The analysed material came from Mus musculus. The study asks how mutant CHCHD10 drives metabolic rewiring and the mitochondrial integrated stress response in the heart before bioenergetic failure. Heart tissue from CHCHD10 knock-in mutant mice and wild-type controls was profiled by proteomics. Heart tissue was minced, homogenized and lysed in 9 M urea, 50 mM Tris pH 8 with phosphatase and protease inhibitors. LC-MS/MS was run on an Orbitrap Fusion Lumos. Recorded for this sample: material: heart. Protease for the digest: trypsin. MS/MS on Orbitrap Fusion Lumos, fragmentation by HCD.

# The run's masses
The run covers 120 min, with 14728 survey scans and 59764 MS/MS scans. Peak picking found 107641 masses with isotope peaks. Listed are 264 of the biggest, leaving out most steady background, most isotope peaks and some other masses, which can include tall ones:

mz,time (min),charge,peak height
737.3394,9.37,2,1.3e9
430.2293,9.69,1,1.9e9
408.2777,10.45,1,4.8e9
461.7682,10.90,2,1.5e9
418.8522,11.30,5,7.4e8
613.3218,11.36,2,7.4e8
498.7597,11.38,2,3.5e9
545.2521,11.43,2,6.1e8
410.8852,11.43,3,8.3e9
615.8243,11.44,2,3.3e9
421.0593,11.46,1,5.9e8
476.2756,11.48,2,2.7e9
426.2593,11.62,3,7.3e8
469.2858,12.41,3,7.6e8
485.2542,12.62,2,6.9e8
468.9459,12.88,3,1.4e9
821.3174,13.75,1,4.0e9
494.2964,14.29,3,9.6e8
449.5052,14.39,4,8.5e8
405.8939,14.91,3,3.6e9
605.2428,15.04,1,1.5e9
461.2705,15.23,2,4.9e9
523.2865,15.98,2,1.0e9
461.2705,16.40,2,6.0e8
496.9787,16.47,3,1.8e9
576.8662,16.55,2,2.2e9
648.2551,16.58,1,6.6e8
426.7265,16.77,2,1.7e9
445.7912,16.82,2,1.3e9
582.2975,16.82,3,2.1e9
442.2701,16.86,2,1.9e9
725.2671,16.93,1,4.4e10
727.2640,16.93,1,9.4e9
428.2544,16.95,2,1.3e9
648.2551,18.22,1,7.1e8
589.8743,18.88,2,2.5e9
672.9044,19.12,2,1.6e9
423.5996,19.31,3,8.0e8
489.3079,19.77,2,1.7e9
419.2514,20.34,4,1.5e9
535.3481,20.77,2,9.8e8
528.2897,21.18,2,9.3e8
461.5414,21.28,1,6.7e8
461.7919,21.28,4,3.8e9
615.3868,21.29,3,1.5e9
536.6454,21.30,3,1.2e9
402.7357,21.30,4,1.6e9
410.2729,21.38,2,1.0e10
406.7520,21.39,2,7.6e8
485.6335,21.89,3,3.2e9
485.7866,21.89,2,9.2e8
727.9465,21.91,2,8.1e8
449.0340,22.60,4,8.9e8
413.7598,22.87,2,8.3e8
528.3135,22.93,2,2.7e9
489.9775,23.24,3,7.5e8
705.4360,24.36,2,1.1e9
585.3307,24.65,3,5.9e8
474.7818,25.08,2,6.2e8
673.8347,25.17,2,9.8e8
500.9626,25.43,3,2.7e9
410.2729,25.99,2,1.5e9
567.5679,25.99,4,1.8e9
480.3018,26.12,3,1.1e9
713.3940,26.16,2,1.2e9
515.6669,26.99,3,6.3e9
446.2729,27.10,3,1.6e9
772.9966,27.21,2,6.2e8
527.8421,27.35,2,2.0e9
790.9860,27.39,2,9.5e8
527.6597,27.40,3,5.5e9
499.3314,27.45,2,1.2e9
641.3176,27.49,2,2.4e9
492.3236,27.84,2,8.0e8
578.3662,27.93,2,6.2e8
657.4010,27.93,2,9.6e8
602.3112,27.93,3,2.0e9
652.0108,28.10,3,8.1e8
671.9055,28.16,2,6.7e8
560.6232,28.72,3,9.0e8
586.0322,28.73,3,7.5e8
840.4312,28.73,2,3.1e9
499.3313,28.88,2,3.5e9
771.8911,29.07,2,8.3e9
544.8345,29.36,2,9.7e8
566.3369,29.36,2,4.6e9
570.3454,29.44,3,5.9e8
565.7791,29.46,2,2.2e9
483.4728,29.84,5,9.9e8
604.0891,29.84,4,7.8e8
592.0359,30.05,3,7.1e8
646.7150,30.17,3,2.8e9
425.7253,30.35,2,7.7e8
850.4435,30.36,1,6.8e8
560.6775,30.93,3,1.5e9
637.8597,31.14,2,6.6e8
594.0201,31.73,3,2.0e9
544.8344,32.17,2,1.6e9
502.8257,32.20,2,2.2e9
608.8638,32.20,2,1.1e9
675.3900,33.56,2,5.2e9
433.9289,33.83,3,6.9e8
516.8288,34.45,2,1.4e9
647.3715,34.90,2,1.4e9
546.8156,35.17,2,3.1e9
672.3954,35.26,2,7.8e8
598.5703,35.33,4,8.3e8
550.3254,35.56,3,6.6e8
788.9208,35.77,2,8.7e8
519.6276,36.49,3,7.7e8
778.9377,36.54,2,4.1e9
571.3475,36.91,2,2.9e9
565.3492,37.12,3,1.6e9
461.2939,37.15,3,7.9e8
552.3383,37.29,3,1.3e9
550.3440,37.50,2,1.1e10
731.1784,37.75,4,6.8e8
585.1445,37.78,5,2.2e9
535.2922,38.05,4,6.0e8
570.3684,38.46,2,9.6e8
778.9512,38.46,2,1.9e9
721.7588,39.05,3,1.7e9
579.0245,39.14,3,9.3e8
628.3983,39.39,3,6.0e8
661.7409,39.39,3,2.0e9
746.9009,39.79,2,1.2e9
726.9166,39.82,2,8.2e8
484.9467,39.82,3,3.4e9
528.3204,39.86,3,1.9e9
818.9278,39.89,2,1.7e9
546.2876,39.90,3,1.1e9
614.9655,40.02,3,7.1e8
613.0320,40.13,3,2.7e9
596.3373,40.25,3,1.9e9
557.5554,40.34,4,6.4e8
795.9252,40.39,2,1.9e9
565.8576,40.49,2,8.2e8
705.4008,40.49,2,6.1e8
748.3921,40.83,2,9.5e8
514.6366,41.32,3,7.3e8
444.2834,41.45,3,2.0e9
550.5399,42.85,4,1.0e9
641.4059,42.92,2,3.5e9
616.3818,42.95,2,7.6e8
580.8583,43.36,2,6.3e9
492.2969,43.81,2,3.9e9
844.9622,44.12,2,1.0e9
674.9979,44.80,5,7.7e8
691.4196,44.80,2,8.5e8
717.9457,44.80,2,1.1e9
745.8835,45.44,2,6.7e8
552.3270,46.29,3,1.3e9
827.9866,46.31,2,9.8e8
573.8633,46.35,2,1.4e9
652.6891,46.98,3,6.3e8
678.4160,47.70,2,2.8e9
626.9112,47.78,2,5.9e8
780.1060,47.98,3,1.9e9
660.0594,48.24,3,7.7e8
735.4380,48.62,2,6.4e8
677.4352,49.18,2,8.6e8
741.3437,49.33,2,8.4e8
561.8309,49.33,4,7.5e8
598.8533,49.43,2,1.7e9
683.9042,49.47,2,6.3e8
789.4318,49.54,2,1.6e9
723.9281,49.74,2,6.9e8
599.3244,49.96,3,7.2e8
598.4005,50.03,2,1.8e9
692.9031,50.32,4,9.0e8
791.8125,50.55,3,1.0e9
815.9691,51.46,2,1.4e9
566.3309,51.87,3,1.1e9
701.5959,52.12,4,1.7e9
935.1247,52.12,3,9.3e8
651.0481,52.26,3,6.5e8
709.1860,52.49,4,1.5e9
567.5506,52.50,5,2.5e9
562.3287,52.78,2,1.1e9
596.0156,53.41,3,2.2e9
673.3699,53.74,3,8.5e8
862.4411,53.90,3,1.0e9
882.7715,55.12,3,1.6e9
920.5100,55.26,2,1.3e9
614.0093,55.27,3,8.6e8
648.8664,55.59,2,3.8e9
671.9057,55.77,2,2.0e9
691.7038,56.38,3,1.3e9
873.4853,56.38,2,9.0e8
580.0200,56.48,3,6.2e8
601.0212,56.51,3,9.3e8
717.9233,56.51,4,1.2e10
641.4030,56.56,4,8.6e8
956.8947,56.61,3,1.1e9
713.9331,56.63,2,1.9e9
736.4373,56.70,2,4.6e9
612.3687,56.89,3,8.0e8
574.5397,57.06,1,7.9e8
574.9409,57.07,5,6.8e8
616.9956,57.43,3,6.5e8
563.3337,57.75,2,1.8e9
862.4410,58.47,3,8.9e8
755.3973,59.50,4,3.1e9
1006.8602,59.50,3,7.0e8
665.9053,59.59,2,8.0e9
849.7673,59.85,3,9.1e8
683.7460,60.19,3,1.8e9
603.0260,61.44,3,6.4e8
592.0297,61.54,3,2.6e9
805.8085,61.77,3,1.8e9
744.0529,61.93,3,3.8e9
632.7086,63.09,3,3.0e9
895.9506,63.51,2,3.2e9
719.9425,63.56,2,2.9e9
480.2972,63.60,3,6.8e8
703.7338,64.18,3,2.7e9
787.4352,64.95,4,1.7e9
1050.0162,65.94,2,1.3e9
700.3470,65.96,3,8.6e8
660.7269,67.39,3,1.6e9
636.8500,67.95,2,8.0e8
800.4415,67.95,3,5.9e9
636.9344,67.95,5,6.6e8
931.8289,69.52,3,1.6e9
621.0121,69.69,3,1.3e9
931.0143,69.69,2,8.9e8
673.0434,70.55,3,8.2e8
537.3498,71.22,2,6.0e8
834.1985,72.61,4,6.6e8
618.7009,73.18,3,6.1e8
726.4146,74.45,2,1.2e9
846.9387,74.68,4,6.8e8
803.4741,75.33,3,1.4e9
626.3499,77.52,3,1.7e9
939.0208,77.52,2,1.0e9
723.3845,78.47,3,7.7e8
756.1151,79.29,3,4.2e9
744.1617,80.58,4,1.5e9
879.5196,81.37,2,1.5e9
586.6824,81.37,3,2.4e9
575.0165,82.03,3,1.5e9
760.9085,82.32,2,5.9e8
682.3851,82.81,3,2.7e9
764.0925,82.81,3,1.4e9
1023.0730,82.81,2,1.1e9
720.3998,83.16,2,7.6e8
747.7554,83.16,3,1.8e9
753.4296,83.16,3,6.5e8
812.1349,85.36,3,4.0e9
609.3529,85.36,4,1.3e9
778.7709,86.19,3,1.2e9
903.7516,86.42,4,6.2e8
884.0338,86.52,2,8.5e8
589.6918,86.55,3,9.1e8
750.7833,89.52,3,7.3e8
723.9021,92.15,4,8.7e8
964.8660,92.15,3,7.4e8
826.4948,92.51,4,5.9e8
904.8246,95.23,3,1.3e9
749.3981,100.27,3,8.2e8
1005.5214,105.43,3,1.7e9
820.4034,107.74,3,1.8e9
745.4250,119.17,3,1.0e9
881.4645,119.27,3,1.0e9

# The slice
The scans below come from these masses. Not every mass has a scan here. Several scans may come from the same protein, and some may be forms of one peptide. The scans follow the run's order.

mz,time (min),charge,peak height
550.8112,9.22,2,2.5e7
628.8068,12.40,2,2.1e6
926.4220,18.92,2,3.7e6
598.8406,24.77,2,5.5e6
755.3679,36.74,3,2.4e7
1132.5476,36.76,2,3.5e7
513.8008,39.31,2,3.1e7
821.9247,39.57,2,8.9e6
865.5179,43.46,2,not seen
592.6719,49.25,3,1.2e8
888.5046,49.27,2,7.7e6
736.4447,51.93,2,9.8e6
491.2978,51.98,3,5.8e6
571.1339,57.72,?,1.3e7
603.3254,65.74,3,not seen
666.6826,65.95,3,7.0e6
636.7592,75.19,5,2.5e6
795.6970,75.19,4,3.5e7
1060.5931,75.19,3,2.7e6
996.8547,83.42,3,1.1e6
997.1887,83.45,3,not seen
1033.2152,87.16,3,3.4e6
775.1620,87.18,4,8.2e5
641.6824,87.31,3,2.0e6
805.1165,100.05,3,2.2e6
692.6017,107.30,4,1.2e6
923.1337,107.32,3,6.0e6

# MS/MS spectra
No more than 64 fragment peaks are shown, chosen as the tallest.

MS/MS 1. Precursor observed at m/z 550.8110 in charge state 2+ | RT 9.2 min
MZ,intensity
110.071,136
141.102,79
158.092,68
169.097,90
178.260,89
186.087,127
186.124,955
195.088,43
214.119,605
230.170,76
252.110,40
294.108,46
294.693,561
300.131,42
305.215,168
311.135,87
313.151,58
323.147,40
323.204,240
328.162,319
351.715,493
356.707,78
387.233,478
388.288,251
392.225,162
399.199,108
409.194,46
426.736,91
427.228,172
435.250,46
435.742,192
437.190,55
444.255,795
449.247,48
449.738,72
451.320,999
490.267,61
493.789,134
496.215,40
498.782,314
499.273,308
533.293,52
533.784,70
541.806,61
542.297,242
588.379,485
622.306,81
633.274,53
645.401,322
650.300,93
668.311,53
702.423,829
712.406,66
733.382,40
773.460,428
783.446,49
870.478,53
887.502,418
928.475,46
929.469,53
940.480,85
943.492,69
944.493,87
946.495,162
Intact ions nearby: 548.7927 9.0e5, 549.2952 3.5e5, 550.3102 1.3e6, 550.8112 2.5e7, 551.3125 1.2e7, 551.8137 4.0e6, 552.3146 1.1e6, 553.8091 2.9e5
Labelled peaks:
- 451.320: y1+
- 588.379: y2+
- 645.401: y3+
- 702.423: y4+
- 351.715: y4++
- 773.460: y5+
- 387.233: y5++
- 887.502: y6+
- 444.255: y6++
- 493.789: y7++
- 214.119: b2+
- 328.162: b3+
- 399.199: b4+
- 650.300: b7+
- 870.478: y6-NH3+
- 435.742: y6-NH3++
- 311.135: b3-NH3+
- 496.215: b6-NH3+
- 633.274: b7-NH3+
- 186.124: a2+
- 622.306: a7+
- 541.806: parent-H2O++
- 542.297: parent-NH3++
- 158.092: internal-NA-CO
- 186.087: internal-NA
- 195.088: internal-GH
- 252.110: internal-GGH
- 300.131: internal-NAGG
- 323.147: internal-AGGH
- 110.071: H immonium
- 305.215: cleaved tag
Candidate: NVNAGGHK(tmtpro), 99%

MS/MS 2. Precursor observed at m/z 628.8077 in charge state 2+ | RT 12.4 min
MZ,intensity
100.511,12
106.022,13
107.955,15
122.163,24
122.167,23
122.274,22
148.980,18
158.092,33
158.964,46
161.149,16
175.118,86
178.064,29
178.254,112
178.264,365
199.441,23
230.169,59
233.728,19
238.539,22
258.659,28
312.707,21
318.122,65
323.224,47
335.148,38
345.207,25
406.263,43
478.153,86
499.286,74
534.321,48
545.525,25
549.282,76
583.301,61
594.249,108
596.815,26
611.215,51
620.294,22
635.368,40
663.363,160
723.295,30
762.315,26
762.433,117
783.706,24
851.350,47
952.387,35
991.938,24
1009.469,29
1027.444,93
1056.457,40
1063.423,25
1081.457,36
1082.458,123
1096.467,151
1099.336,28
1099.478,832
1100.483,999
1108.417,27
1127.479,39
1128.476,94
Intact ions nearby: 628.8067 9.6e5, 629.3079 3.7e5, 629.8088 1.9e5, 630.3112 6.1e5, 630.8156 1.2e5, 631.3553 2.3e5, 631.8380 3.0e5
Labelled peaks:
- 175.118: y1+
- 335.148: y2+
- 594.249: y4+
- 723.295: y5+
- 851.350: y6+
- 406.263: b1+
- 534.321: b2+
- 663.363: b3+
- 762.433: b4+
- 158.092: y1-NH3+
- 318.122: y2-NH3+
- 478.153: y3-NH3+
- 635.368: a3+
- 620.294: parent-NH3++
Candidate: (tmtpro)-TQEVC(cam)C(cam)R, 98%

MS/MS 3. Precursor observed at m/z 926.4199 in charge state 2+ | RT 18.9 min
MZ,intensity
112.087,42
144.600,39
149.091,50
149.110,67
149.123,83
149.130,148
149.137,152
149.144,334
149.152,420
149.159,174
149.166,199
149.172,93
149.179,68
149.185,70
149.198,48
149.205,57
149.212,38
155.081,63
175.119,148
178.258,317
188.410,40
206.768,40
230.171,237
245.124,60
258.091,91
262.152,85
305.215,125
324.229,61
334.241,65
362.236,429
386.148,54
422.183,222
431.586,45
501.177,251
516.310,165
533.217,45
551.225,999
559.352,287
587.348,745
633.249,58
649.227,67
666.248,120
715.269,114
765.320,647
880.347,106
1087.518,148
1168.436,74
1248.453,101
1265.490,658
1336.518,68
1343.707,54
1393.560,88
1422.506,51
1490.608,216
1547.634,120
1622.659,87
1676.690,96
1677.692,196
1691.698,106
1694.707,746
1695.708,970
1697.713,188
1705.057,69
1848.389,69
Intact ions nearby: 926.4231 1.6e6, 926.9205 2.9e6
Labelled peaks:
- 175.119: y1+
- 262.152: y2+
- 422.183: y3+
- 551.225: y4+
- 666.248: y5+
- 765.320: y6+
- 880.347: y7+
- 1168.436: y9+
- 1265.490: y10+
- 633.249: y10++
- 1336.518: y11+
- 1393.560: y12+
- 1490.608: y13+
- 362.236: b1+
- 516.310: b3+
- 587.348: b4+
- 1087.518: b8+
- 245.124: y2-NH3+
- 533.217: y4-H2O+
- 649.227: y5-NH3+
- 1248.453: y10-NH3+
- 334.241: a1+
- 559.352: a4+
- 155.081: internal-PG
- 258.091: internal-PC(cam)
- 386.148: internal-PC(cam)Q
- 501.177: internal-PC(cam)QD
- 715.269: internal-PC(cam)QDVD
- 112.087: R-NH3 immonium
- 305.215: cleaved tag
Candidate: (tmtpro)-GPGAPC(cam)QDVDEC(cam)SR, 99%

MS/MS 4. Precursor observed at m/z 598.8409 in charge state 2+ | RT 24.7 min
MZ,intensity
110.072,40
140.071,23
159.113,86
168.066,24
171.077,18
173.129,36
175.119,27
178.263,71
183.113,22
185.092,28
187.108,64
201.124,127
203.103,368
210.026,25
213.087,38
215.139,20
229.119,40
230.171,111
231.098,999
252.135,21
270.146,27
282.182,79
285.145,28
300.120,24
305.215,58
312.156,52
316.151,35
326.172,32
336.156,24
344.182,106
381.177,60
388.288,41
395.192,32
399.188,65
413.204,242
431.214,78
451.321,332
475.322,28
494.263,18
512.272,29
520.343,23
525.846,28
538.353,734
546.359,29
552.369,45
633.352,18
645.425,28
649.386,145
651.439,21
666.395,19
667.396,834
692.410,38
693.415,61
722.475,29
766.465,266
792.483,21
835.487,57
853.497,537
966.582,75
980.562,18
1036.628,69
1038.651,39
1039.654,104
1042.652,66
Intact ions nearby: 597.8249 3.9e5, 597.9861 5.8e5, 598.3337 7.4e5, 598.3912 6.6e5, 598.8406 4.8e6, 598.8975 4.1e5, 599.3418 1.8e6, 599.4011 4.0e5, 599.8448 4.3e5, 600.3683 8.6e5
Labelled peaks:
- 451.321: y1+
- 538.353: y2+
- 667.396: y3+
- 766.465: y4+
- 853.497: y5+
- 966.582: y6+
- 231.098: b2+
- 344.182: b3+
- 431.214: b4+
- 520.343: y2-H2O+
- 649.386: y3-H2O+
- 835.487: y5-H2O+
- 213.087: b2-H2O+
- 326.172: b3-H2O+
- 413.204: b4-H2O+
- 512.272: b5-H2O+
- 203.103: a2+
- 159.113: internal-SV-CO
- 173.129: internal-IS-CO
- 183.113: internal-IS-H2O
- 187.108: internal-SV
- 201.124: internal-IS
- 229.119: internal-VE
- 316.151: internal-SVE
- 305.215: cleaved tag
Candidate: TEISVESK(tmtpro), 99%

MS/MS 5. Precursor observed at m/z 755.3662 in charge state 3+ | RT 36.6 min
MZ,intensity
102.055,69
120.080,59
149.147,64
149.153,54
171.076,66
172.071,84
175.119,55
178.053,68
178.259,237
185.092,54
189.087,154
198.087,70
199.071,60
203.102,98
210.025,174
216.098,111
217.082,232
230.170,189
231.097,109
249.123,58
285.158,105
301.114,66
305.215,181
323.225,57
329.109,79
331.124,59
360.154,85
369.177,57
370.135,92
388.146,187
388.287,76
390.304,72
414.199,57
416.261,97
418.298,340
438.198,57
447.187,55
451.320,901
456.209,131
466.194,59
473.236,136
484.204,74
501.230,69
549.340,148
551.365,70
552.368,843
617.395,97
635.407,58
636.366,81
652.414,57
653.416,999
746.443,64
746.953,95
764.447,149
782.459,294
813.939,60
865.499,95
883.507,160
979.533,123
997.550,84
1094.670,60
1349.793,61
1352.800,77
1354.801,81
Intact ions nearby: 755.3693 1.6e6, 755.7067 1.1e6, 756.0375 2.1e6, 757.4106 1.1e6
Labelled peaks:
- 451.320: y1+
- 552.368: y2+
- 653.416: y3+
- 782.459: y4+
- 883.507: y5+
- 997.550: y6+
- 217.082: b2+
- 331.124: b3+
- 388.146: b4+
- 501.230: b5+
- 635.407: y3-H2O+
- 764.447: y4-H2O+
- 865.499: y5-H2O+
- 979.533: y6-H2O+
- 199.071: b2-H2O+
- 370.135: b4-H2O+
- 484.204: b5-NH3+
- 189.087: a2+
- 360.154: a4+
- 473.236: a5+
- 172.071: internal-NG
- 185.092: internal-TT-H2O
- 198.087: internal-NT-H2O
- 203.102: internal-TT
- 216.098: internal-NT
- 231.097: internal-TE
- 249.123: internal-FT
- 285.158: internal-NGL
- 301.114: internal-ENG
- 414.199: internal-ENGL
- 102.055: E immonium
- 120.080: F immonium
- 305.215: cleaved tag
Candidate: SENGLEFTSSGSANTETTK(tmtpro), 99%

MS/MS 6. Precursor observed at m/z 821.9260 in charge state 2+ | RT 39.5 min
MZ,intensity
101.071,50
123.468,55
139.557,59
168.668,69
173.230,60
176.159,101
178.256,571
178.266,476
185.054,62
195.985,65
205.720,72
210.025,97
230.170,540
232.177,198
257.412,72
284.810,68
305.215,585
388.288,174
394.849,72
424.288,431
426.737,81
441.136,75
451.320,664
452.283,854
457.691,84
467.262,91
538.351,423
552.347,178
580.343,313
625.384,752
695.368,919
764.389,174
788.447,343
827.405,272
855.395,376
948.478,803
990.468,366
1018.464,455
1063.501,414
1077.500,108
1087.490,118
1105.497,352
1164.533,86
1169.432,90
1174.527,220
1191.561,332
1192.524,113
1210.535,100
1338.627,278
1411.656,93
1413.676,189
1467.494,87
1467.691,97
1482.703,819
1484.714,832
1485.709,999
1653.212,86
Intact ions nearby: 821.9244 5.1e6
Labelled peaks:
- 451.320: y1+
- 538.351: y2+
- 625.384: y3+
- 788.447: y4+
- 948.478: y5+
- 1063.501: y6+
- 1191.561: y7+
- 452.283: b1+
- 580.343: b2+
- 695.368: b3+
- 855.395: b4+
- 1018.464: b5+
- 1105.497: b6+
- 1192.524: b7+
- 1087.490: b6-H2O+
- 424.288: a1+
- 552.347: a2+
- 827.405: a4+
- 990.468: a5+
- 1077.500: a6+
- 1164.533: a7+
- 101.071: Q immonium
- 305.215: cleaved tag
Candidate: (tmtpro)-FQDC(cam)YSSK(tmtpro), 99%

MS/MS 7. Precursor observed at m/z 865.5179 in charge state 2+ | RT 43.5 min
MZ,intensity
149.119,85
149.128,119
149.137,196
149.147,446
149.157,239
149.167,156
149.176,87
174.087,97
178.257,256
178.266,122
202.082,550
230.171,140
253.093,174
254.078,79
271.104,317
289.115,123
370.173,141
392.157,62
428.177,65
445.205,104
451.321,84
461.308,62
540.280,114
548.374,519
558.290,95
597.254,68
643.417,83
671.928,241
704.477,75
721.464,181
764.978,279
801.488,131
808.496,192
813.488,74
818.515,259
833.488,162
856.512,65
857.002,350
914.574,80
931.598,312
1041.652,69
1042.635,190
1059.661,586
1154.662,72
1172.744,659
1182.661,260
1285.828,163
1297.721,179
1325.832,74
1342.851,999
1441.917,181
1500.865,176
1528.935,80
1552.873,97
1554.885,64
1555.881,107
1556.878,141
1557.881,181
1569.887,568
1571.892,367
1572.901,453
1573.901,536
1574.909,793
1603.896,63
Labelled peaks:
- 451.321: y1+
- 548.374: y2+
- 704.477: y3+
- 818.515: y4+
- 931.598: y5+
- 1059.661: y6+
- 1172.744: y7+
- 1285.828: y8+
- 643.417: y8++
- 1342.851: y9+
- 671.928: y9++
- 1441.917: y10+
- 721.464: y10++
- 764.978: y11++
- 808.496: y12++
- 202.082: b2+
- 289.115: b3+
- 445.205: b5+
- 558.290: b6+
- 1182.661: b11+
- 801.488: y4-NH3+
- 914.574: y5-NH3+
- 1042.635: y6-NH3+
- 1325.832: y9-NH3+
- 271.104: b3-H2O+
- 370.173: b4-H2O+
- 428.177: b5-NH3+
- 540.280: b6-H2O+
- 174.087: a2+
- 1154.662: a11+
- 856.512: parent-H2O++
- 857.002: parent-NH3++
Candidate: NSSVGLIQLNRPK(tmtpro), 99%

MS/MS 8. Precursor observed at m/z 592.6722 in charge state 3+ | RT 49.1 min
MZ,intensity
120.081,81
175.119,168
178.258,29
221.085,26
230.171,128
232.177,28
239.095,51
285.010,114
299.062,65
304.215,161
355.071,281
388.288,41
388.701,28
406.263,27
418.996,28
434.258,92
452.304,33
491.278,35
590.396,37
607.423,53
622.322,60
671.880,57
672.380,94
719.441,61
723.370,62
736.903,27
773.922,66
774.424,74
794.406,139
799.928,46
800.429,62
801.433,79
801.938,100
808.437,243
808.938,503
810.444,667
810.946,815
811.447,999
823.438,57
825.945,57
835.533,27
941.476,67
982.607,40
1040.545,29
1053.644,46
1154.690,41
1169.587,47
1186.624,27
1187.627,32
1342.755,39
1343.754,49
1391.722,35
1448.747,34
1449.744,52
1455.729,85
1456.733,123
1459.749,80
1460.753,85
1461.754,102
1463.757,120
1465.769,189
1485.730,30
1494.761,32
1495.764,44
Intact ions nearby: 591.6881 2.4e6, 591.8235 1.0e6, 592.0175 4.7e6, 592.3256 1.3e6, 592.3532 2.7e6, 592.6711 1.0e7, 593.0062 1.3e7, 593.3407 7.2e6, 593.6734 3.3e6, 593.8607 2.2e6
Labelled peaks:
- 175.119: y1+
- 607.423: y2+
- 304.215: y2++
- 835.533: y4+
- 982.607: y5+
- 1053.644: y6+
- 1154.690: y7+
- 1342.755: y9+
- 671.880: y9++
- 434.258: b1+
- 491.278: b2+
- 622.322: b3+
- 723.370: b4+
- 794.406: b5+
- 941.476: b6+
- 1040.545: b7+
- 1169.587: b8+
- 590.396: y2-NH3+
- 719.441: y3-NH3+
- 406.263: a1+
- 120.081: F immonium
- 672.380: y9++ M+1
- 1343.754: y9+ M+1
Candidate: (tmtpro)-EGMTAFVEK(tmtpro)R, 99%

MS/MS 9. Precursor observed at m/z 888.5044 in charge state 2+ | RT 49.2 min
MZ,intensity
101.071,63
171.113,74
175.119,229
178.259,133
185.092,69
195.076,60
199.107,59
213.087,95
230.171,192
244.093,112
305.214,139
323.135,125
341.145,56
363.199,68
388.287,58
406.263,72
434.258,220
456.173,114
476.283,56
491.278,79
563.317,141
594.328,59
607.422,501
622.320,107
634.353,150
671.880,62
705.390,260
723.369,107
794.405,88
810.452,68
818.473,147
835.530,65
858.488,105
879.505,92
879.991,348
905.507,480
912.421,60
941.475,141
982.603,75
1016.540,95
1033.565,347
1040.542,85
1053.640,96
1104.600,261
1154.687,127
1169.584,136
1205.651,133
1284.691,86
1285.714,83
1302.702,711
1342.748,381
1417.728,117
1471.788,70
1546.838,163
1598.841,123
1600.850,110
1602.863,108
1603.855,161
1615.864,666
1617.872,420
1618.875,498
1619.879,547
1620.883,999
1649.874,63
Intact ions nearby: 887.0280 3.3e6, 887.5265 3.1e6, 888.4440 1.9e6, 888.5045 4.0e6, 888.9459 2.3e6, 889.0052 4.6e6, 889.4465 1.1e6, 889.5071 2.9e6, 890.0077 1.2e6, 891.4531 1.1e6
The same neutral mass as scan 8, in a different charge state and at about the same time. The peaks in common include that scan's y1+, y2+, y4+, y5+, y6+, y7+, y9+ and y9++.
Labelled peaks:
- 175.119: y1+
- 607.422: y2+
- 835.530: y4+
- 982.603: y5+
- 1053.640: y6+
- 1154.687: y7+
- 1342.748: y9+
- 671.880: y9++
- 434.258: b1+
- 491.278: b2+
- 622.320: b3+
- 723.369: b4+
- 794.405: b5+
- 941.475: b6+
- 1040.542: b7+
- 1169.584: b8+
- 406.263: a1+
- 594.328: a3+
- 879.505: parent-H2O++
- 879.991: parent-NH3++
- 305.214: cleaved tag
Candidate: (tmtpro)-EGMTAFVEK(tmtpro)R, 99%

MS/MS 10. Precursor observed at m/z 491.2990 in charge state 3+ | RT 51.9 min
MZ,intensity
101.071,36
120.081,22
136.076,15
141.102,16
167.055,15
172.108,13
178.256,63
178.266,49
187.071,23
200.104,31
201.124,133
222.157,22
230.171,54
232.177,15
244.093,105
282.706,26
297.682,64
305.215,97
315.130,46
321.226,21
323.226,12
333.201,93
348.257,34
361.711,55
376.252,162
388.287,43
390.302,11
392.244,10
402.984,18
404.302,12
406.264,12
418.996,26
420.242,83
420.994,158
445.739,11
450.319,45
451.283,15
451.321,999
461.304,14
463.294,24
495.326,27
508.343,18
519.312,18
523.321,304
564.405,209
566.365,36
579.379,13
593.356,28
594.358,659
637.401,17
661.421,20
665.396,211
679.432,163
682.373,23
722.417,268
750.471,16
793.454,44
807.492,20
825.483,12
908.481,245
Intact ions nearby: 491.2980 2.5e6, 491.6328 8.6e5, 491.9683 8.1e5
Labelled peaks:
- 451.321: y1+
- 564.405: y2+
- 282.706: y2++
- 679.432: y3+
- 750.471: y4+
- 807.492: y5+
- 376.252: b1+
- 523.321: b2+
- 594.358: b3+
- 665.396: b4+
- 722.417: b5+
- 793.454: b6+
- 908.481: b7+
- 661.421: y3-H2O+
- 348.257: a1+
- 495.326: a2+
- 566.365: a3+
- 637.401: a4+
- 187.071: internal-AD
- 200.104: internal-AAG
- 244.093: internal-GAD
- 315.130: internal-AGAD
- 120.081: F immonium
- 305.215: cleaved tag
Candidate: (tmtpro)-AFAAGADIK(tmtpro), 99%

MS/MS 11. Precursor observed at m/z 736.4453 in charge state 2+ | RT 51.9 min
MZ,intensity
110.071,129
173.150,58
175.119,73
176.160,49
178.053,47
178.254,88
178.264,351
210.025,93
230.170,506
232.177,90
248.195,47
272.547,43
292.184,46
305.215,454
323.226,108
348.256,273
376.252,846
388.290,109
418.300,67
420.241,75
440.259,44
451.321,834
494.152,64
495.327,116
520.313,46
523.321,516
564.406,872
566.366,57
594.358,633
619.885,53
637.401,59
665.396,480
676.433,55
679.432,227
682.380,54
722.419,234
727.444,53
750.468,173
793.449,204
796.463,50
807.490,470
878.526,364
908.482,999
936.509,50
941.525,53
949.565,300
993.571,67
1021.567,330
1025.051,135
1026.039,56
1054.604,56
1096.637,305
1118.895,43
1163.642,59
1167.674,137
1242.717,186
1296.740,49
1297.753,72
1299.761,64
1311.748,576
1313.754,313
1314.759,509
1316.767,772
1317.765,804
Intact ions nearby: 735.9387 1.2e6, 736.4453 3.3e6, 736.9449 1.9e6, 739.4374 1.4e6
The same neutral mass as scan 10, in a different charge state and at about the same time. The peaks in common include that scan's b5+, b6+, b7+, y1+, y2+, y3+, y4+ and y5+.
Labelled peaks:
- 451.321: y1+
- 564.406: y2+
- 679.432: y3+
- 750.468: y4+
- 807.490: y5+
- 878.526: y6+
- 949.565: y7+
- 1096.637: y8+
- 376.252: b1+
- 523.321: b2+
- 594.358: b3+
- 665.396: b4+
- 722.419: b5+
- 793.449: b6+
- 908.482: b7+
- 1021.567: b8+
- 348.256: a1+
- 495.327: a2+
- 566.366: a3+
- 637.401: a4+
- 993.571: a8+
- 727.444: parent-H2O++
- 305.215: cleaved tag
Candidate: (tmtpro)-AFAAGADIK(tmtpro), 99%

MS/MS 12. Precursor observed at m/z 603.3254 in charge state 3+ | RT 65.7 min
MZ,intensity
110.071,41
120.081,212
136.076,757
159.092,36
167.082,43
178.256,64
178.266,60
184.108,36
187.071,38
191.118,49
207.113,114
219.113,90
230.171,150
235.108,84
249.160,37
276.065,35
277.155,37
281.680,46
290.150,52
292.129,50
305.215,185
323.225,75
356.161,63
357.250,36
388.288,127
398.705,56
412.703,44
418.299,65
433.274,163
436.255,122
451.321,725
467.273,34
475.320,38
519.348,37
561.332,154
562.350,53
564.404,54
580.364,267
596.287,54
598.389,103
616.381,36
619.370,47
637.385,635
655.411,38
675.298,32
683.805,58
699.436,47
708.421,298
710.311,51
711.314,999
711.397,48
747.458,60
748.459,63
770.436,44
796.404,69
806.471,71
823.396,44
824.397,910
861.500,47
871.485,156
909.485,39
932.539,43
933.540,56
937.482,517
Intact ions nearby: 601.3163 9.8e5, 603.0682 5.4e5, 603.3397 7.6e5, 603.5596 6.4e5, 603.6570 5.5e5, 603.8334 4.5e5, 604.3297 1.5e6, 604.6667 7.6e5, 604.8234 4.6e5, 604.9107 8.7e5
Labelled peaks:
- 451.321: y1+
- 580.364: y2+
- 637.385: y3+
- 708.421: y4+
- 871.485: y5+
- 436.255: b1+
- 596.287: b2+
- 711.314: b3+
- 824.397: b4+
- 937.482: b5+
- 562.350: y2-H2O+
- 281.680: y2-H2O++
- 619.370: y3-H2O+
- 796.404: a4+
- 909.485: a5+
- 187.071: internal-GE
- 207.113: internal-YA-CO
- 235.108: internal-YA
- 249.160: internal-IY-CO
- 276.065: internal-C(cam)D
- 277.155: internal-IY
- 292.129: internal-YAG
- 136.076: Y immonium
- 305.215: cleaved tag
Candidate: (tmtpro)-MC(cam)DIIYAGEK(tmtpro), 99%

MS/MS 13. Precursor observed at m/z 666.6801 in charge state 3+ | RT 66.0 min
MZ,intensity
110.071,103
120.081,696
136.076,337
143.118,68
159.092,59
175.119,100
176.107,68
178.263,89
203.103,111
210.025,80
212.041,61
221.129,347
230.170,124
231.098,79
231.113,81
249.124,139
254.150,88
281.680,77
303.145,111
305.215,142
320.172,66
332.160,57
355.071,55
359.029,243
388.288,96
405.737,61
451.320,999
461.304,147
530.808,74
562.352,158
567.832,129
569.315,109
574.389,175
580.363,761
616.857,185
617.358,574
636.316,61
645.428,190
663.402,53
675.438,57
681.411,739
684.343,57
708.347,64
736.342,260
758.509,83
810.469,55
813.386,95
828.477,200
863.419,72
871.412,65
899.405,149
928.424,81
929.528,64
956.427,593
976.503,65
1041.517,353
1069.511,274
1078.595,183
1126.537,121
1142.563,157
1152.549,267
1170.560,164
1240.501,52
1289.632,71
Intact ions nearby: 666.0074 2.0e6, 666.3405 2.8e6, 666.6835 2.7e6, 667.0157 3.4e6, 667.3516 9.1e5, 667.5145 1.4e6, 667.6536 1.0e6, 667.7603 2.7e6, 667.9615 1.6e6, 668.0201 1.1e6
Labelled peaks:
- 451.320: y1+
- 580.363: y2+
- 681.411: y3+
- 828.477: y4+
- 929.528: y5+
- 320.172: b2+
- 736.342: b5+
- 899.405: b6+
- 956.427: b7+
- 1069.511: b8+
- 1170.560: b9+
- 562.352: y2-H2O+
- 281.680: y2-H2O++
- 663.402: y3-H2O+
- 810.469: y4-H2O+
- 405.737: y4-H2O++
- 303.145: b2-NH3+
- 1152.549: b9-H2O+
- 708.347: a5+
- 871.412: a6+
- 1041.517: a8+
- 1142.563: a9+
- 203.103: internal-TE-CO
- 221.129: internal-TF-CO
- 231.098: internal-TE
- 231.113: internal-TF-H2O
- 249.124: internal-TF
- 120.081: F immonium
- 136.076: Y immonium
- 159.092: W immonium
- 305.215: cleaved tag
Candidate: YRWTEYGLTFTEK(tmtpro), 99%

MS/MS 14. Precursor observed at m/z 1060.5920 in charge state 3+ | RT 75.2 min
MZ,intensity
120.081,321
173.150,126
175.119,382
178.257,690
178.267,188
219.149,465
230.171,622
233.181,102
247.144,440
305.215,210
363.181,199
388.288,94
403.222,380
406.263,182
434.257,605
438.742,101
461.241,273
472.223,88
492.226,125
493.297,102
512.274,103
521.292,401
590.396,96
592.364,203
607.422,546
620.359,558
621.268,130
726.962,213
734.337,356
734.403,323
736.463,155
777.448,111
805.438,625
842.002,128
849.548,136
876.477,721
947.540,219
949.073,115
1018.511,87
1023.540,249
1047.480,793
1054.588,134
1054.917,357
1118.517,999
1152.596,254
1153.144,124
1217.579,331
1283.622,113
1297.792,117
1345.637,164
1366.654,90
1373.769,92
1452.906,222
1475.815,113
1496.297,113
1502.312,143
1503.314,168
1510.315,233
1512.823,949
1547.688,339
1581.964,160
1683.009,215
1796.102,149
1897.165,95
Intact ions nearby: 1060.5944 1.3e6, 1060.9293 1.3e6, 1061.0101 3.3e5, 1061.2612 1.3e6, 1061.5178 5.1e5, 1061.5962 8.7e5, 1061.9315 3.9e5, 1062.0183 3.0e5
Labelled peaks:
- 175.119: y1+
- 607.422: y2+
- 736.463: y3+
- 849.548: y4+
- 1452.906: y7+
- 726.962: y7++
- 1581.964: y8+
- 1683.009: y9+
- 842.002: y9++
- 1796.102: y10+
- 949.073: y11++
- 1373.769: y19++
- 434.257: b1+
- 521.292: b2+
- 620.359: b3+
- 734.403: b4+
- 805.438: b5+
- 876.477: b6+
- 1023.540: b7+
- 1152.596: b8+
- 1283.622: b9+
- 1503.314: b19++
- 590.396: y2-NH3+
- 1366.654: b10-H2O+
- 406.263: a1+
- 493.297: a2+
- 592.364: a3+
- 777.448: a5+
- 1054.588: parent-H2O+++
- 1054.917: parent-NH3+++
- 120.081: F immonium
- 305.215: cleaved tag
Candidate: (tmtpro)-ESVNAAFEMTLTEGNK(tmtpro)LEK(tmtpro)R, 99%

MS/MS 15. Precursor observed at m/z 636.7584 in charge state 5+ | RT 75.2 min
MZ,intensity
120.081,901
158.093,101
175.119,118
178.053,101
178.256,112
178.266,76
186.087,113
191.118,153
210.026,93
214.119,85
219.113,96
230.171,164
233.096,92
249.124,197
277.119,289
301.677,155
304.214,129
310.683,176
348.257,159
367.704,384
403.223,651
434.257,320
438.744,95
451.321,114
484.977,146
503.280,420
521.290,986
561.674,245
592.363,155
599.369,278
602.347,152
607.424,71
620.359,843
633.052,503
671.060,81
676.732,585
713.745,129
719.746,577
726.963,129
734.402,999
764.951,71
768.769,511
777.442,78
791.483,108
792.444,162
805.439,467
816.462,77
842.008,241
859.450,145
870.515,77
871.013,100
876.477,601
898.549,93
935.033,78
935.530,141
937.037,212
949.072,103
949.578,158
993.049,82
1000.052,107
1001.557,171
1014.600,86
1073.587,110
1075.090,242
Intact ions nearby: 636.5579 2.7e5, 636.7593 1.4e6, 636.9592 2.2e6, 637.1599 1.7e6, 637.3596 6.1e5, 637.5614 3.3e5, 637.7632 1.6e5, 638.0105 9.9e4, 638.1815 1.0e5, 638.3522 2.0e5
The same neutral mass as scan 14, at another charge and at about the same time. Recurring here: that scan's b4+, b5+, b6+, y1+, y2+, y7++, y9++ and y11++.
Labelled peaks:
- 175.119: y1+
- 607.424: y2+
- 304.214: y2++
- 726.963: y7++
- 484.977: y7+++
- 791.483: y8++
- 842.008: y9++
- 561.674: y9+++
- 898.549: y10++
- 599.369: y10+++
- 949.072: y11++
- 633.052: y11+++
- 1014.600: y12++
- 676.732: y12+++
- 719.746: y13+++
- 768.769: y14+++
- 792.444: y15+++
- 434.257: b1+
- 521.290: b2+
- 620.359: b3+
- 734.402: b4+
- 805.439: b5+
- 876.477: b6+
- 158.093: y1-NH3+
- 503.280: b2-H2O+
- 602.347: b3-H2O+
- 859.450: b6-NH3+
- 592.363: a3+
- 777.442: a5+
- 186.087: internal-NA
- 191.118: internal-AF-CO
- 214.119: internal-VN
- 219.113: internal-AF
- 233.096: internal-MT
- 249.124: internal-FE-CO
- 277.119: internal-FE
- 120.081: F immonium
- 949.578: y11++ M+1
Candidate: (tmtpro)-ESVNAAFEMTLTEGNK(tmtpro)LEK(tmtpro)R, 99%

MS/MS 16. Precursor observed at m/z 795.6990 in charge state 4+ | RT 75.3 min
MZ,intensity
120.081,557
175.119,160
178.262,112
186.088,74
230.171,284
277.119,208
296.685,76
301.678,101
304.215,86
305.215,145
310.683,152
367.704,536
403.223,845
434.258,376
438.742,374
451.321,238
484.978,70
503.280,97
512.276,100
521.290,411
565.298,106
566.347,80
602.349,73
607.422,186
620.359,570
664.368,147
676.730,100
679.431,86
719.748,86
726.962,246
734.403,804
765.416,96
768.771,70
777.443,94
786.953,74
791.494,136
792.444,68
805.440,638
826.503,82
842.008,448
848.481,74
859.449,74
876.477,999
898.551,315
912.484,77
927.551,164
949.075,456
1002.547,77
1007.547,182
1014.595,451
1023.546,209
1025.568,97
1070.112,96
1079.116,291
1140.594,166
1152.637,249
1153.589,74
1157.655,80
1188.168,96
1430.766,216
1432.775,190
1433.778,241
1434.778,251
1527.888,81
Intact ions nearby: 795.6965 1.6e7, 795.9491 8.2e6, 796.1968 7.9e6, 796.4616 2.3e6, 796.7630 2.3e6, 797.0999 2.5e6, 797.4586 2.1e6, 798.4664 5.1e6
The same neutral mass as scan 15, at another charge and at about the same time. The peaks in common include that scan's y9++, y10++, y11++, y12++, y12+++, y13+++, y14+++ and y15+++.
Labelled peaks:
- 175.119: y1+
- 607.422: y2+
- 304.215: y2++
- 726.962: y7++
- 484.978: y7+++
- 842.008: y9++
- 898.551: y10++
- 949.075: y11++
- 1014.595: y12++
- 676.730: y12+++
- 1079.116: y13++
- 719.748: y13+++
- 768.771: y14+++
- 1188.168: y15++
- 792.444: y15+++
- 434.258: b1+
- 521.290: b2+
- 620.359: b3+
- 734.403: b4+
- 805.440: b5+
- 876.477: b6+
- 1023.546: b7+
- 1002.547: b19+++
- 1070.112: y13-H2O++
- 503.280: b2-H2O+
- 602.349: b3-H2O+
- 859.449: b6-NH3+
- 777.443: a5+
- 848.481: a6+
- 186.088: internal-NA
- 277.119: internal-FE
- 120.081: F immonium
- 305.215: cleaved tag
Candidate: (tmtpro)-ESVNAAFEMTLTEGNK(tmtpro)LEK(tmtpro)R, 99%

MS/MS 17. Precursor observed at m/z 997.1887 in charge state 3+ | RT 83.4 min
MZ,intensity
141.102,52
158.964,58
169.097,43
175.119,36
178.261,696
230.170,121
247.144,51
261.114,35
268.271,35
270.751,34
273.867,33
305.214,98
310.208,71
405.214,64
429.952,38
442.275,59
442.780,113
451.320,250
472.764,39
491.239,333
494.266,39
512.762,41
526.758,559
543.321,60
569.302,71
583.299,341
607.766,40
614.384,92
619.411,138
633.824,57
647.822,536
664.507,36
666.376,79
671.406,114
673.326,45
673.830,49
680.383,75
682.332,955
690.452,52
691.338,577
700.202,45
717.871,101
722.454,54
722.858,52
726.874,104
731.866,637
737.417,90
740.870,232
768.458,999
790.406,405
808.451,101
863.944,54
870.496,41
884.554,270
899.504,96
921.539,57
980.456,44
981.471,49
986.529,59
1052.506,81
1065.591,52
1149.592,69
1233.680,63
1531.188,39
Labelled peaks:
- 451.320: y1+
- 614.384: y2+
- 671.406: y3+
- 768.458: y4+
- 899.504: y5+
- 986.529: y6+
- 1149.592: y7+
- 442.275: b1+
- 543.321: b2+
- 680.383: b3+
- 405.214: b4++
- 981.471: b6+
- 491.239: b6++
- 1052.506: b7+
- 526.758: b7++
- 583.299: b8++
- 647.822: b9++
- 691.338: b10++
- 740.870: b11++
- 790.406: b12++
- 863.944: b13++
- 682.332: b10-H2O++
- 731.866: b11-H2O++
- 247.144: internal-VF
- 305.214: cleaved tag
Candidate: (tmtpro)-HTHEGDALESVVFIYSMPGYK(tmtpro) selected as M+1, 99%

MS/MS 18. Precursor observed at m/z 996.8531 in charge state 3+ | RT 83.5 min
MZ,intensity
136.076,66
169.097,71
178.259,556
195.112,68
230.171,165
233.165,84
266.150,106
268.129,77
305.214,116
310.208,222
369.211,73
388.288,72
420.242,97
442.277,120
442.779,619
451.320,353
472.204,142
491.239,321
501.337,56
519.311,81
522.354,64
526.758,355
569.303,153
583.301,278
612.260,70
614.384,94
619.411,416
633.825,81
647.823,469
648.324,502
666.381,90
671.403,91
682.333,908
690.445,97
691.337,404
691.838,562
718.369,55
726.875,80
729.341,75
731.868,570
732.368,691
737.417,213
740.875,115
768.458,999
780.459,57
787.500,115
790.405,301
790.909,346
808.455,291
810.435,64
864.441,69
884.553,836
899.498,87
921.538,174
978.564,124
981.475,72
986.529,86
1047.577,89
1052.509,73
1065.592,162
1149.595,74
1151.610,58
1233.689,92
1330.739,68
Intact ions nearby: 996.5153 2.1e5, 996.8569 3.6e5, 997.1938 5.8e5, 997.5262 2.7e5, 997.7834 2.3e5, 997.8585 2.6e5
Labelled peaks:
- 451.320: y1+
- 614.384: y2+
- 671.403: y3+
- 768.458: y4+
- 899.498: y5+
- 986.529: y6+
- 1149.595: y7+
- 442.277: b1+
- 981.475: b6+
- 491.239: b6++
- 1052.509: b7+
- 526.758: b7++
- 583.301: b8++
- 647.823: b9++
- 691.337: b10++
- 740.875: b11++
- 790.405: b12++
- 682.333: b10-H2O++
- 731.868: b11-H2O++
- 136.076: Y immonium
- 305.214: cleaved tag
- 648.324: b9++ M+1
- 691.838: b10++ M+1
- 732.368: b11-H2O++ M+1
- 790.909: b12++ M+1
Candidate: (tmtpro)-HTHEGDALESVVFIYSMPGYK(tmtpro), 99%

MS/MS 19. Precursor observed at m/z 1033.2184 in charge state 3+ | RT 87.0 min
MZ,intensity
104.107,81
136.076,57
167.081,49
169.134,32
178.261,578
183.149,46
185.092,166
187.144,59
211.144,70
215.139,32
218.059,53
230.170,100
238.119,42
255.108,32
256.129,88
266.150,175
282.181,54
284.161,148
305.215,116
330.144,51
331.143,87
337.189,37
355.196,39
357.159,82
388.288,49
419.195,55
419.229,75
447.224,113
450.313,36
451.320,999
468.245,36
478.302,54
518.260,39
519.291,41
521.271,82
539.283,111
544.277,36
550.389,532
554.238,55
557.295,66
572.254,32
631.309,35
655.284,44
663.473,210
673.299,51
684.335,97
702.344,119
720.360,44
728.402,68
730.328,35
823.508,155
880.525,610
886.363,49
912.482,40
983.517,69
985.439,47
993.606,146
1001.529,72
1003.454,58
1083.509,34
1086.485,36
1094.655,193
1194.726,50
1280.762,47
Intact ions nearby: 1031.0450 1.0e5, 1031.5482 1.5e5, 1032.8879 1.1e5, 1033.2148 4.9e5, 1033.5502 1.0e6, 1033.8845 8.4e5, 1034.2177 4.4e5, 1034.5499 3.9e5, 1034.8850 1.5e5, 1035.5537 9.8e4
Labelled peaks:
- 451.320: y1+
- 550.389: y2+
- 663.473: y3+
- 823.508: y4+
- 880.525: y5+
- 993.606: y6+
- 1094.655: y7+
- 1280.762: y9+
- 557.295: b6+
- 720.360: b7+
- 1001.529: b10+
- 185.092: b2-H2O+
- 256.129: b3-H2O+
- 539.283: b6-H2O+
- 702.344: b7-H2O+
- 912.482: b9-H2O+
- 983.517: b10-H2O+
- 183.149: internal-PL-CO
- 187.144: internal-TL-CO
- 211.144: internal-PL
- 215.139: internal-TL
- 218.059: internal-C(cam)G
- 266.150: internal-PSV-H2O
- 282.181: internal-PLA
- 284.161: internal-PSV
- 331.143: internal-LGC(cam)
- 355.196: internal-APSV
- 357.159: internal-PVC(cam)
- 447.224: internal-PSVY
- 478.302: internal-PLAPV
- 544.277: internal-PSVYP
- 572.254: internal-PVC(cam)GGT
- 136.076: Y immonium
- 305.215: cleaved tag
Candidate: TTAPSVYPLAPVC(cam)GGTTGSSVTLGC(cam)LVK(tmtpro), 90%

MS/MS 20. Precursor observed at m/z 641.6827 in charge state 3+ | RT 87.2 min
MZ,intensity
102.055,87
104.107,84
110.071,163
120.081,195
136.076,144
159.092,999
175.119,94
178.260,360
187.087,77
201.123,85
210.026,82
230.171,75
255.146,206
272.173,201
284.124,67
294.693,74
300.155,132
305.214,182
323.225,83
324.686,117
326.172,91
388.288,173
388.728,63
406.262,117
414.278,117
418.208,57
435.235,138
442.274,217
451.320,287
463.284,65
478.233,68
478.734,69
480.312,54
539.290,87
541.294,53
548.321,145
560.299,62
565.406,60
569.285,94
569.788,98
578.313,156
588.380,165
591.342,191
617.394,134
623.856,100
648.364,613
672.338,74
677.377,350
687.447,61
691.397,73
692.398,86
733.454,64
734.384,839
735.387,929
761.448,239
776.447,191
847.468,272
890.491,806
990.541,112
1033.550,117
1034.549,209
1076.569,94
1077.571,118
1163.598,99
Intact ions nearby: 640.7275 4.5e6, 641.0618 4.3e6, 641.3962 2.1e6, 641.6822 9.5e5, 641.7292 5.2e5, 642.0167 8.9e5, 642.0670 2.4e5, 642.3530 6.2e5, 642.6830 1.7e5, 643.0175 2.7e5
Labelled peaks:
- 175.119: y1+
- 272.173: y2+
- 435.235: y3+
- 548.321: y4+
- 734.384: y6+
- 847.468: y7+
- 1033.550: y8+
- 406.262: b1+
- 463.284: b2+
- 591.342: b3+
- 648.364: b4+
- 761.448: b5+
- 890.491: b6+
- 1076.569: b7+
- 255.146: y2-NH3+
- 418.208: y3-NH3+
- 733.454: a5+
- 300.155: internal-GLE
- 102.055: E immonium
- 136.076: Y immonium
- 159.092: W immonium
- 305.214: cleaved tag
- 1077.571: b7+ M+1
Candidate: (tmtpro)-TGQGLEWIGEIYPR, 99%

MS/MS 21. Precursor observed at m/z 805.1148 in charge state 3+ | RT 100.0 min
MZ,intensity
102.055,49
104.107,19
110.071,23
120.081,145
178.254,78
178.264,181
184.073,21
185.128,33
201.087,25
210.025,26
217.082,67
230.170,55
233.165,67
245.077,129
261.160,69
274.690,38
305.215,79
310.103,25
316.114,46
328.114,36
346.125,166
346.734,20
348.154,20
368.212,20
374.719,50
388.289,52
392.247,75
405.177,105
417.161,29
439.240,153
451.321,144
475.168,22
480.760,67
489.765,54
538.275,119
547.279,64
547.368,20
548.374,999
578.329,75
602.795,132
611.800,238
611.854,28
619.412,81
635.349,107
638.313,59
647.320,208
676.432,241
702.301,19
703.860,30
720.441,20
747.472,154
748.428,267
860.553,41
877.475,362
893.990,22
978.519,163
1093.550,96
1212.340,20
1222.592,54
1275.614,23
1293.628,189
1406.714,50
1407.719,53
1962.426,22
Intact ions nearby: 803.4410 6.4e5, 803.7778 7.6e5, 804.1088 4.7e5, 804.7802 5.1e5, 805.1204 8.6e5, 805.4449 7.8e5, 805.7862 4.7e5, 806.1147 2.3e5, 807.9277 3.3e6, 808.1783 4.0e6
Labelled peaks:
- 451.321: y1+
- 548.374: y2+
- 274.690: y2++
- 619.412: y3+
- 676.432: y4+
- 747.472: y5+
- 860.553: y6+
- 392.247: b1+
- 578.329: b2+
- 635.349: b3+
- 748.428: b4+
- 877.475: b5+
- 978.519: b6+
- 1093.550: b7+
- 1222.592: b8+
- 1293.628: b9+
- 1406.714: b10+
- 1275.614: b9-H2O+
- 720.441: a4+
- 185.128: internal-AL
- 201.087: internal-EA
- 217.082: internal-TD
- 233.165: internal-LF-CO
- 245.077: internal-DE
- 261.160: internal-LF
- 316.114: internal-DEA
- 328.114: internal-ETD-H2O
- 346.125: internal-ETD
- 417.161: internal-TDEA
- 475.168: internal-ETDE
- 102.055: E immonium
- 120.081: F immonium
- 305.215: cleaved tag
- 1407.719: b10+ M+1
Candidate: (tmtpro)-SWGLETDEALFLAGAPK(tmtpro), 99%

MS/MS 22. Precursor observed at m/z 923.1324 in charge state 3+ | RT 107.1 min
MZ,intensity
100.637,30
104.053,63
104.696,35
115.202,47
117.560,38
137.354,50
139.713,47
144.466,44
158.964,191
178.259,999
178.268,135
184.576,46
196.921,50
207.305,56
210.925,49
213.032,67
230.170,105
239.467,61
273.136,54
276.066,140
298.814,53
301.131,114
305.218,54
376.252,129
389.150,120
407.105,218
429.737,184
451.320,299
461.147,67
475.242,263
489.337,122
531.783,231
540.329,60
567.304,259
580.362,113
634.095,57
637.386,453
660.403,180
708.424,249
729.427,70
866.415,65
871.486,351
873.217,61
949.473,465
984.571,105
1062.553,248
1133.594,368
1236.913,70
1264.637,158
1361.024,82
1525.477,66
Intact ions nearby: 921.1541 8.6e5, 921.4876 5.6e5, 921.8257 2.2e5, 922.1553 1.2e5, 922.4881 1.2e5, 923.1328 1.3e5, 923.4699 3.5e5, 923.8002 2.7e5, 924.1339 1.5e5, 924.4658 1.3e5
Compared with scan 12, this peptide measures about 959.42 Da heavier. Shared peaks include that scan's y1+, y2+, y3+, y4+ and y5+.
Labelled peaks:
- 451.320: y1+
- 580.362: y2+
- 637.386: y3+
- 708.424: y4+
- 871.486: y5+
- 984.571: y6+
- 376.252: b1+
- 489.337: b2+
- 660.403: b5+
- 949.473: b7+
- 1062.553: b8+
- 1133.594: b9+
- 1264.637: b10+
- 540.329: y7-H2O++
- 276.066: internal-C(cam)D
- 389.150: internal-C(cam)DI
- 407.105: internal-MC(cam)D
- 104.053: M immonium
- 305.218: cleaved tag
Candidate: (tmtpro)-ALGGGC(cam)ELAMMC(cam)DIIYAGEK(tmtpro), 99%

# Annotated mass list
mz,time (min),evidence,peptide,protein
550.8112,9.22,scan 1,NVNAGGHK(tmtpro),Vdac1
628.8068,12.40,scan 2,(tmtpro)-TQEVC(cam)C(cam)R,Ltbp4
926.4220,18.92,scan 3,(tmtpro)-GPGAPC(cam)QDVDEC(cam)SR,Ltbp4
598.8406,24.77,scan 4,TEISVESK(tmtpro),Twf2
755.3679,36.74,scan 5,SENGLEFTSSGSANTETTK(tmtpro),Vdac1
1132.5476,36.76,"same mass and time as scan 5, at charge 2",SENGLEFTSSGSANTETTK(tmtpro),Vdac1
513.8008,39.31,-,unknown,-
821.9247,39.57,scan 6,(tmtpro)-FQDC(cam)YSSK(tmtpro),Echs1
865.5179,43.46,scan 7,NSSVGLIQLNRPK(tmtpro),Echs1
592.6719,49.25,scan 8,(tmtpro)-EGMTAFVEK(tmtpro)R,Echs1
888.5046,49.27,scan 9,(tmtpro)-EGMTAFVEK(tmtpro)R,Echs1
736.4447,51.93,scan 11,(tmtpro)-AFAAGADIK(tmtpro),Echs1
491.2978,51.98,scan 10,(tmtpro)-AFAAGADIK(tmtpro),Echs1
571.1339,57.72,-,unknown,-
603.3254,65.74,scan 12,(tmtpro)-MC(cam)DIIYAGEK(tmtpro),Echs1
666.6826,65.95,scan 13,YRWTEYGLTFTEK(tmtpro),Vdac1
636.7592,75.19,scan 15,(tmtpro)-ESVNAAFEMTLTEGNK(tmtpro)LEK(tmtpro)R,Echs1
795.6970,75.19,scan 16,(tmtpro)-ESVNAAFEMTLTEGNK(tmtpro)LEK(tmtpro)R,Echs1
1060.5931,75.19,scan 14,(tmtpro)-ESVNAAFEMTLTEGNK(tmtpro)LEK(tmtpro)R,Echs1
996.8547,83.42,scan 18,(tmtpro)-HTHEGDALESVVFIYSMPGYK(tmtpro),Twf2
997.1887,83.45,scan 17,(tmtpro)-HTHEGDALESVVFIYSMPGYK(tmtpro) selected as M+1,Twf2
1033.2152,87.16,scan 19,TTAPSVYPLAPVC(cam)GGTTGSSVTLGC(cam)LVK(tmtpro),Ig-like domain-containing protein (Q9D8L4)
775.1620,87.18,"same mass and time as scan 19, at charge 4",TTAPSVYPLAPVC(cam)GGTTGSSVTLGC(cam)LVK(tmtpro),Ig-like domain-containing protein (Q9D8L4)
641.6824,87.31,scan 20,(tmtpro)-TGQGLEWIGEIYPR,a variant or close relative of Ig-like domain-containing protein (Q9D8L4)
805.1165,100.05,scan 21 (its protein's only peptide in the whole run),(tmtpro)-SWGLETDEALFLAGAPK(tmtpro),Nt5c1a (rests on one peptide)
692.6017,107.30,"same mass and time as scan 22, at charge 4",(tmtpro)-ALGGGC(cam)ELAMMC(cam)DIIYAGEK(tmtpro),Echs1
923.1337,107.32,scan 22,(tmtpro)-ALGGGC(cam)ELAMMC(cam)DIIYAGEK(tmtpro),Echs1

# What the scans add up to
- Scans 1, 5 and 13: 3 peptides of Non-selective voltage-gated ion channel VDAC1 (Vdac1, Q60932). These scans cover residues 48-66, 75-87 and 280-287 of its 296 residues.
- Scans 2 and 3: 2 peptides of Latent-transforming growth factor beta-binding protein 4 (Ltbp4, Q8K4G1). These scans cover residues 306-312 and 788-801 of its 1666 residues.
- Scans 4, 17 and 18: 2 peptides of Twinfilin-2 (Twf2, Q9Z0P5). These scans cover residues 164-171 and 243-263 of its 349 residues.
- Scans 6, 7, 8, 9, 10, 11, 12, 14, 15, 16 and 22: 7 peptides of Enoyl-CoA hydratase, mitochondrial (Echs1, Q8BH95). These scans cover residues 44-56, 93-101, 108-115, 138-157, 242-261 and 274-283 of its 290 residues.
- Scans 19 and 20: 2 peptides of Ig-like domain-containing protein (Q9D8L4) or of its close relatives.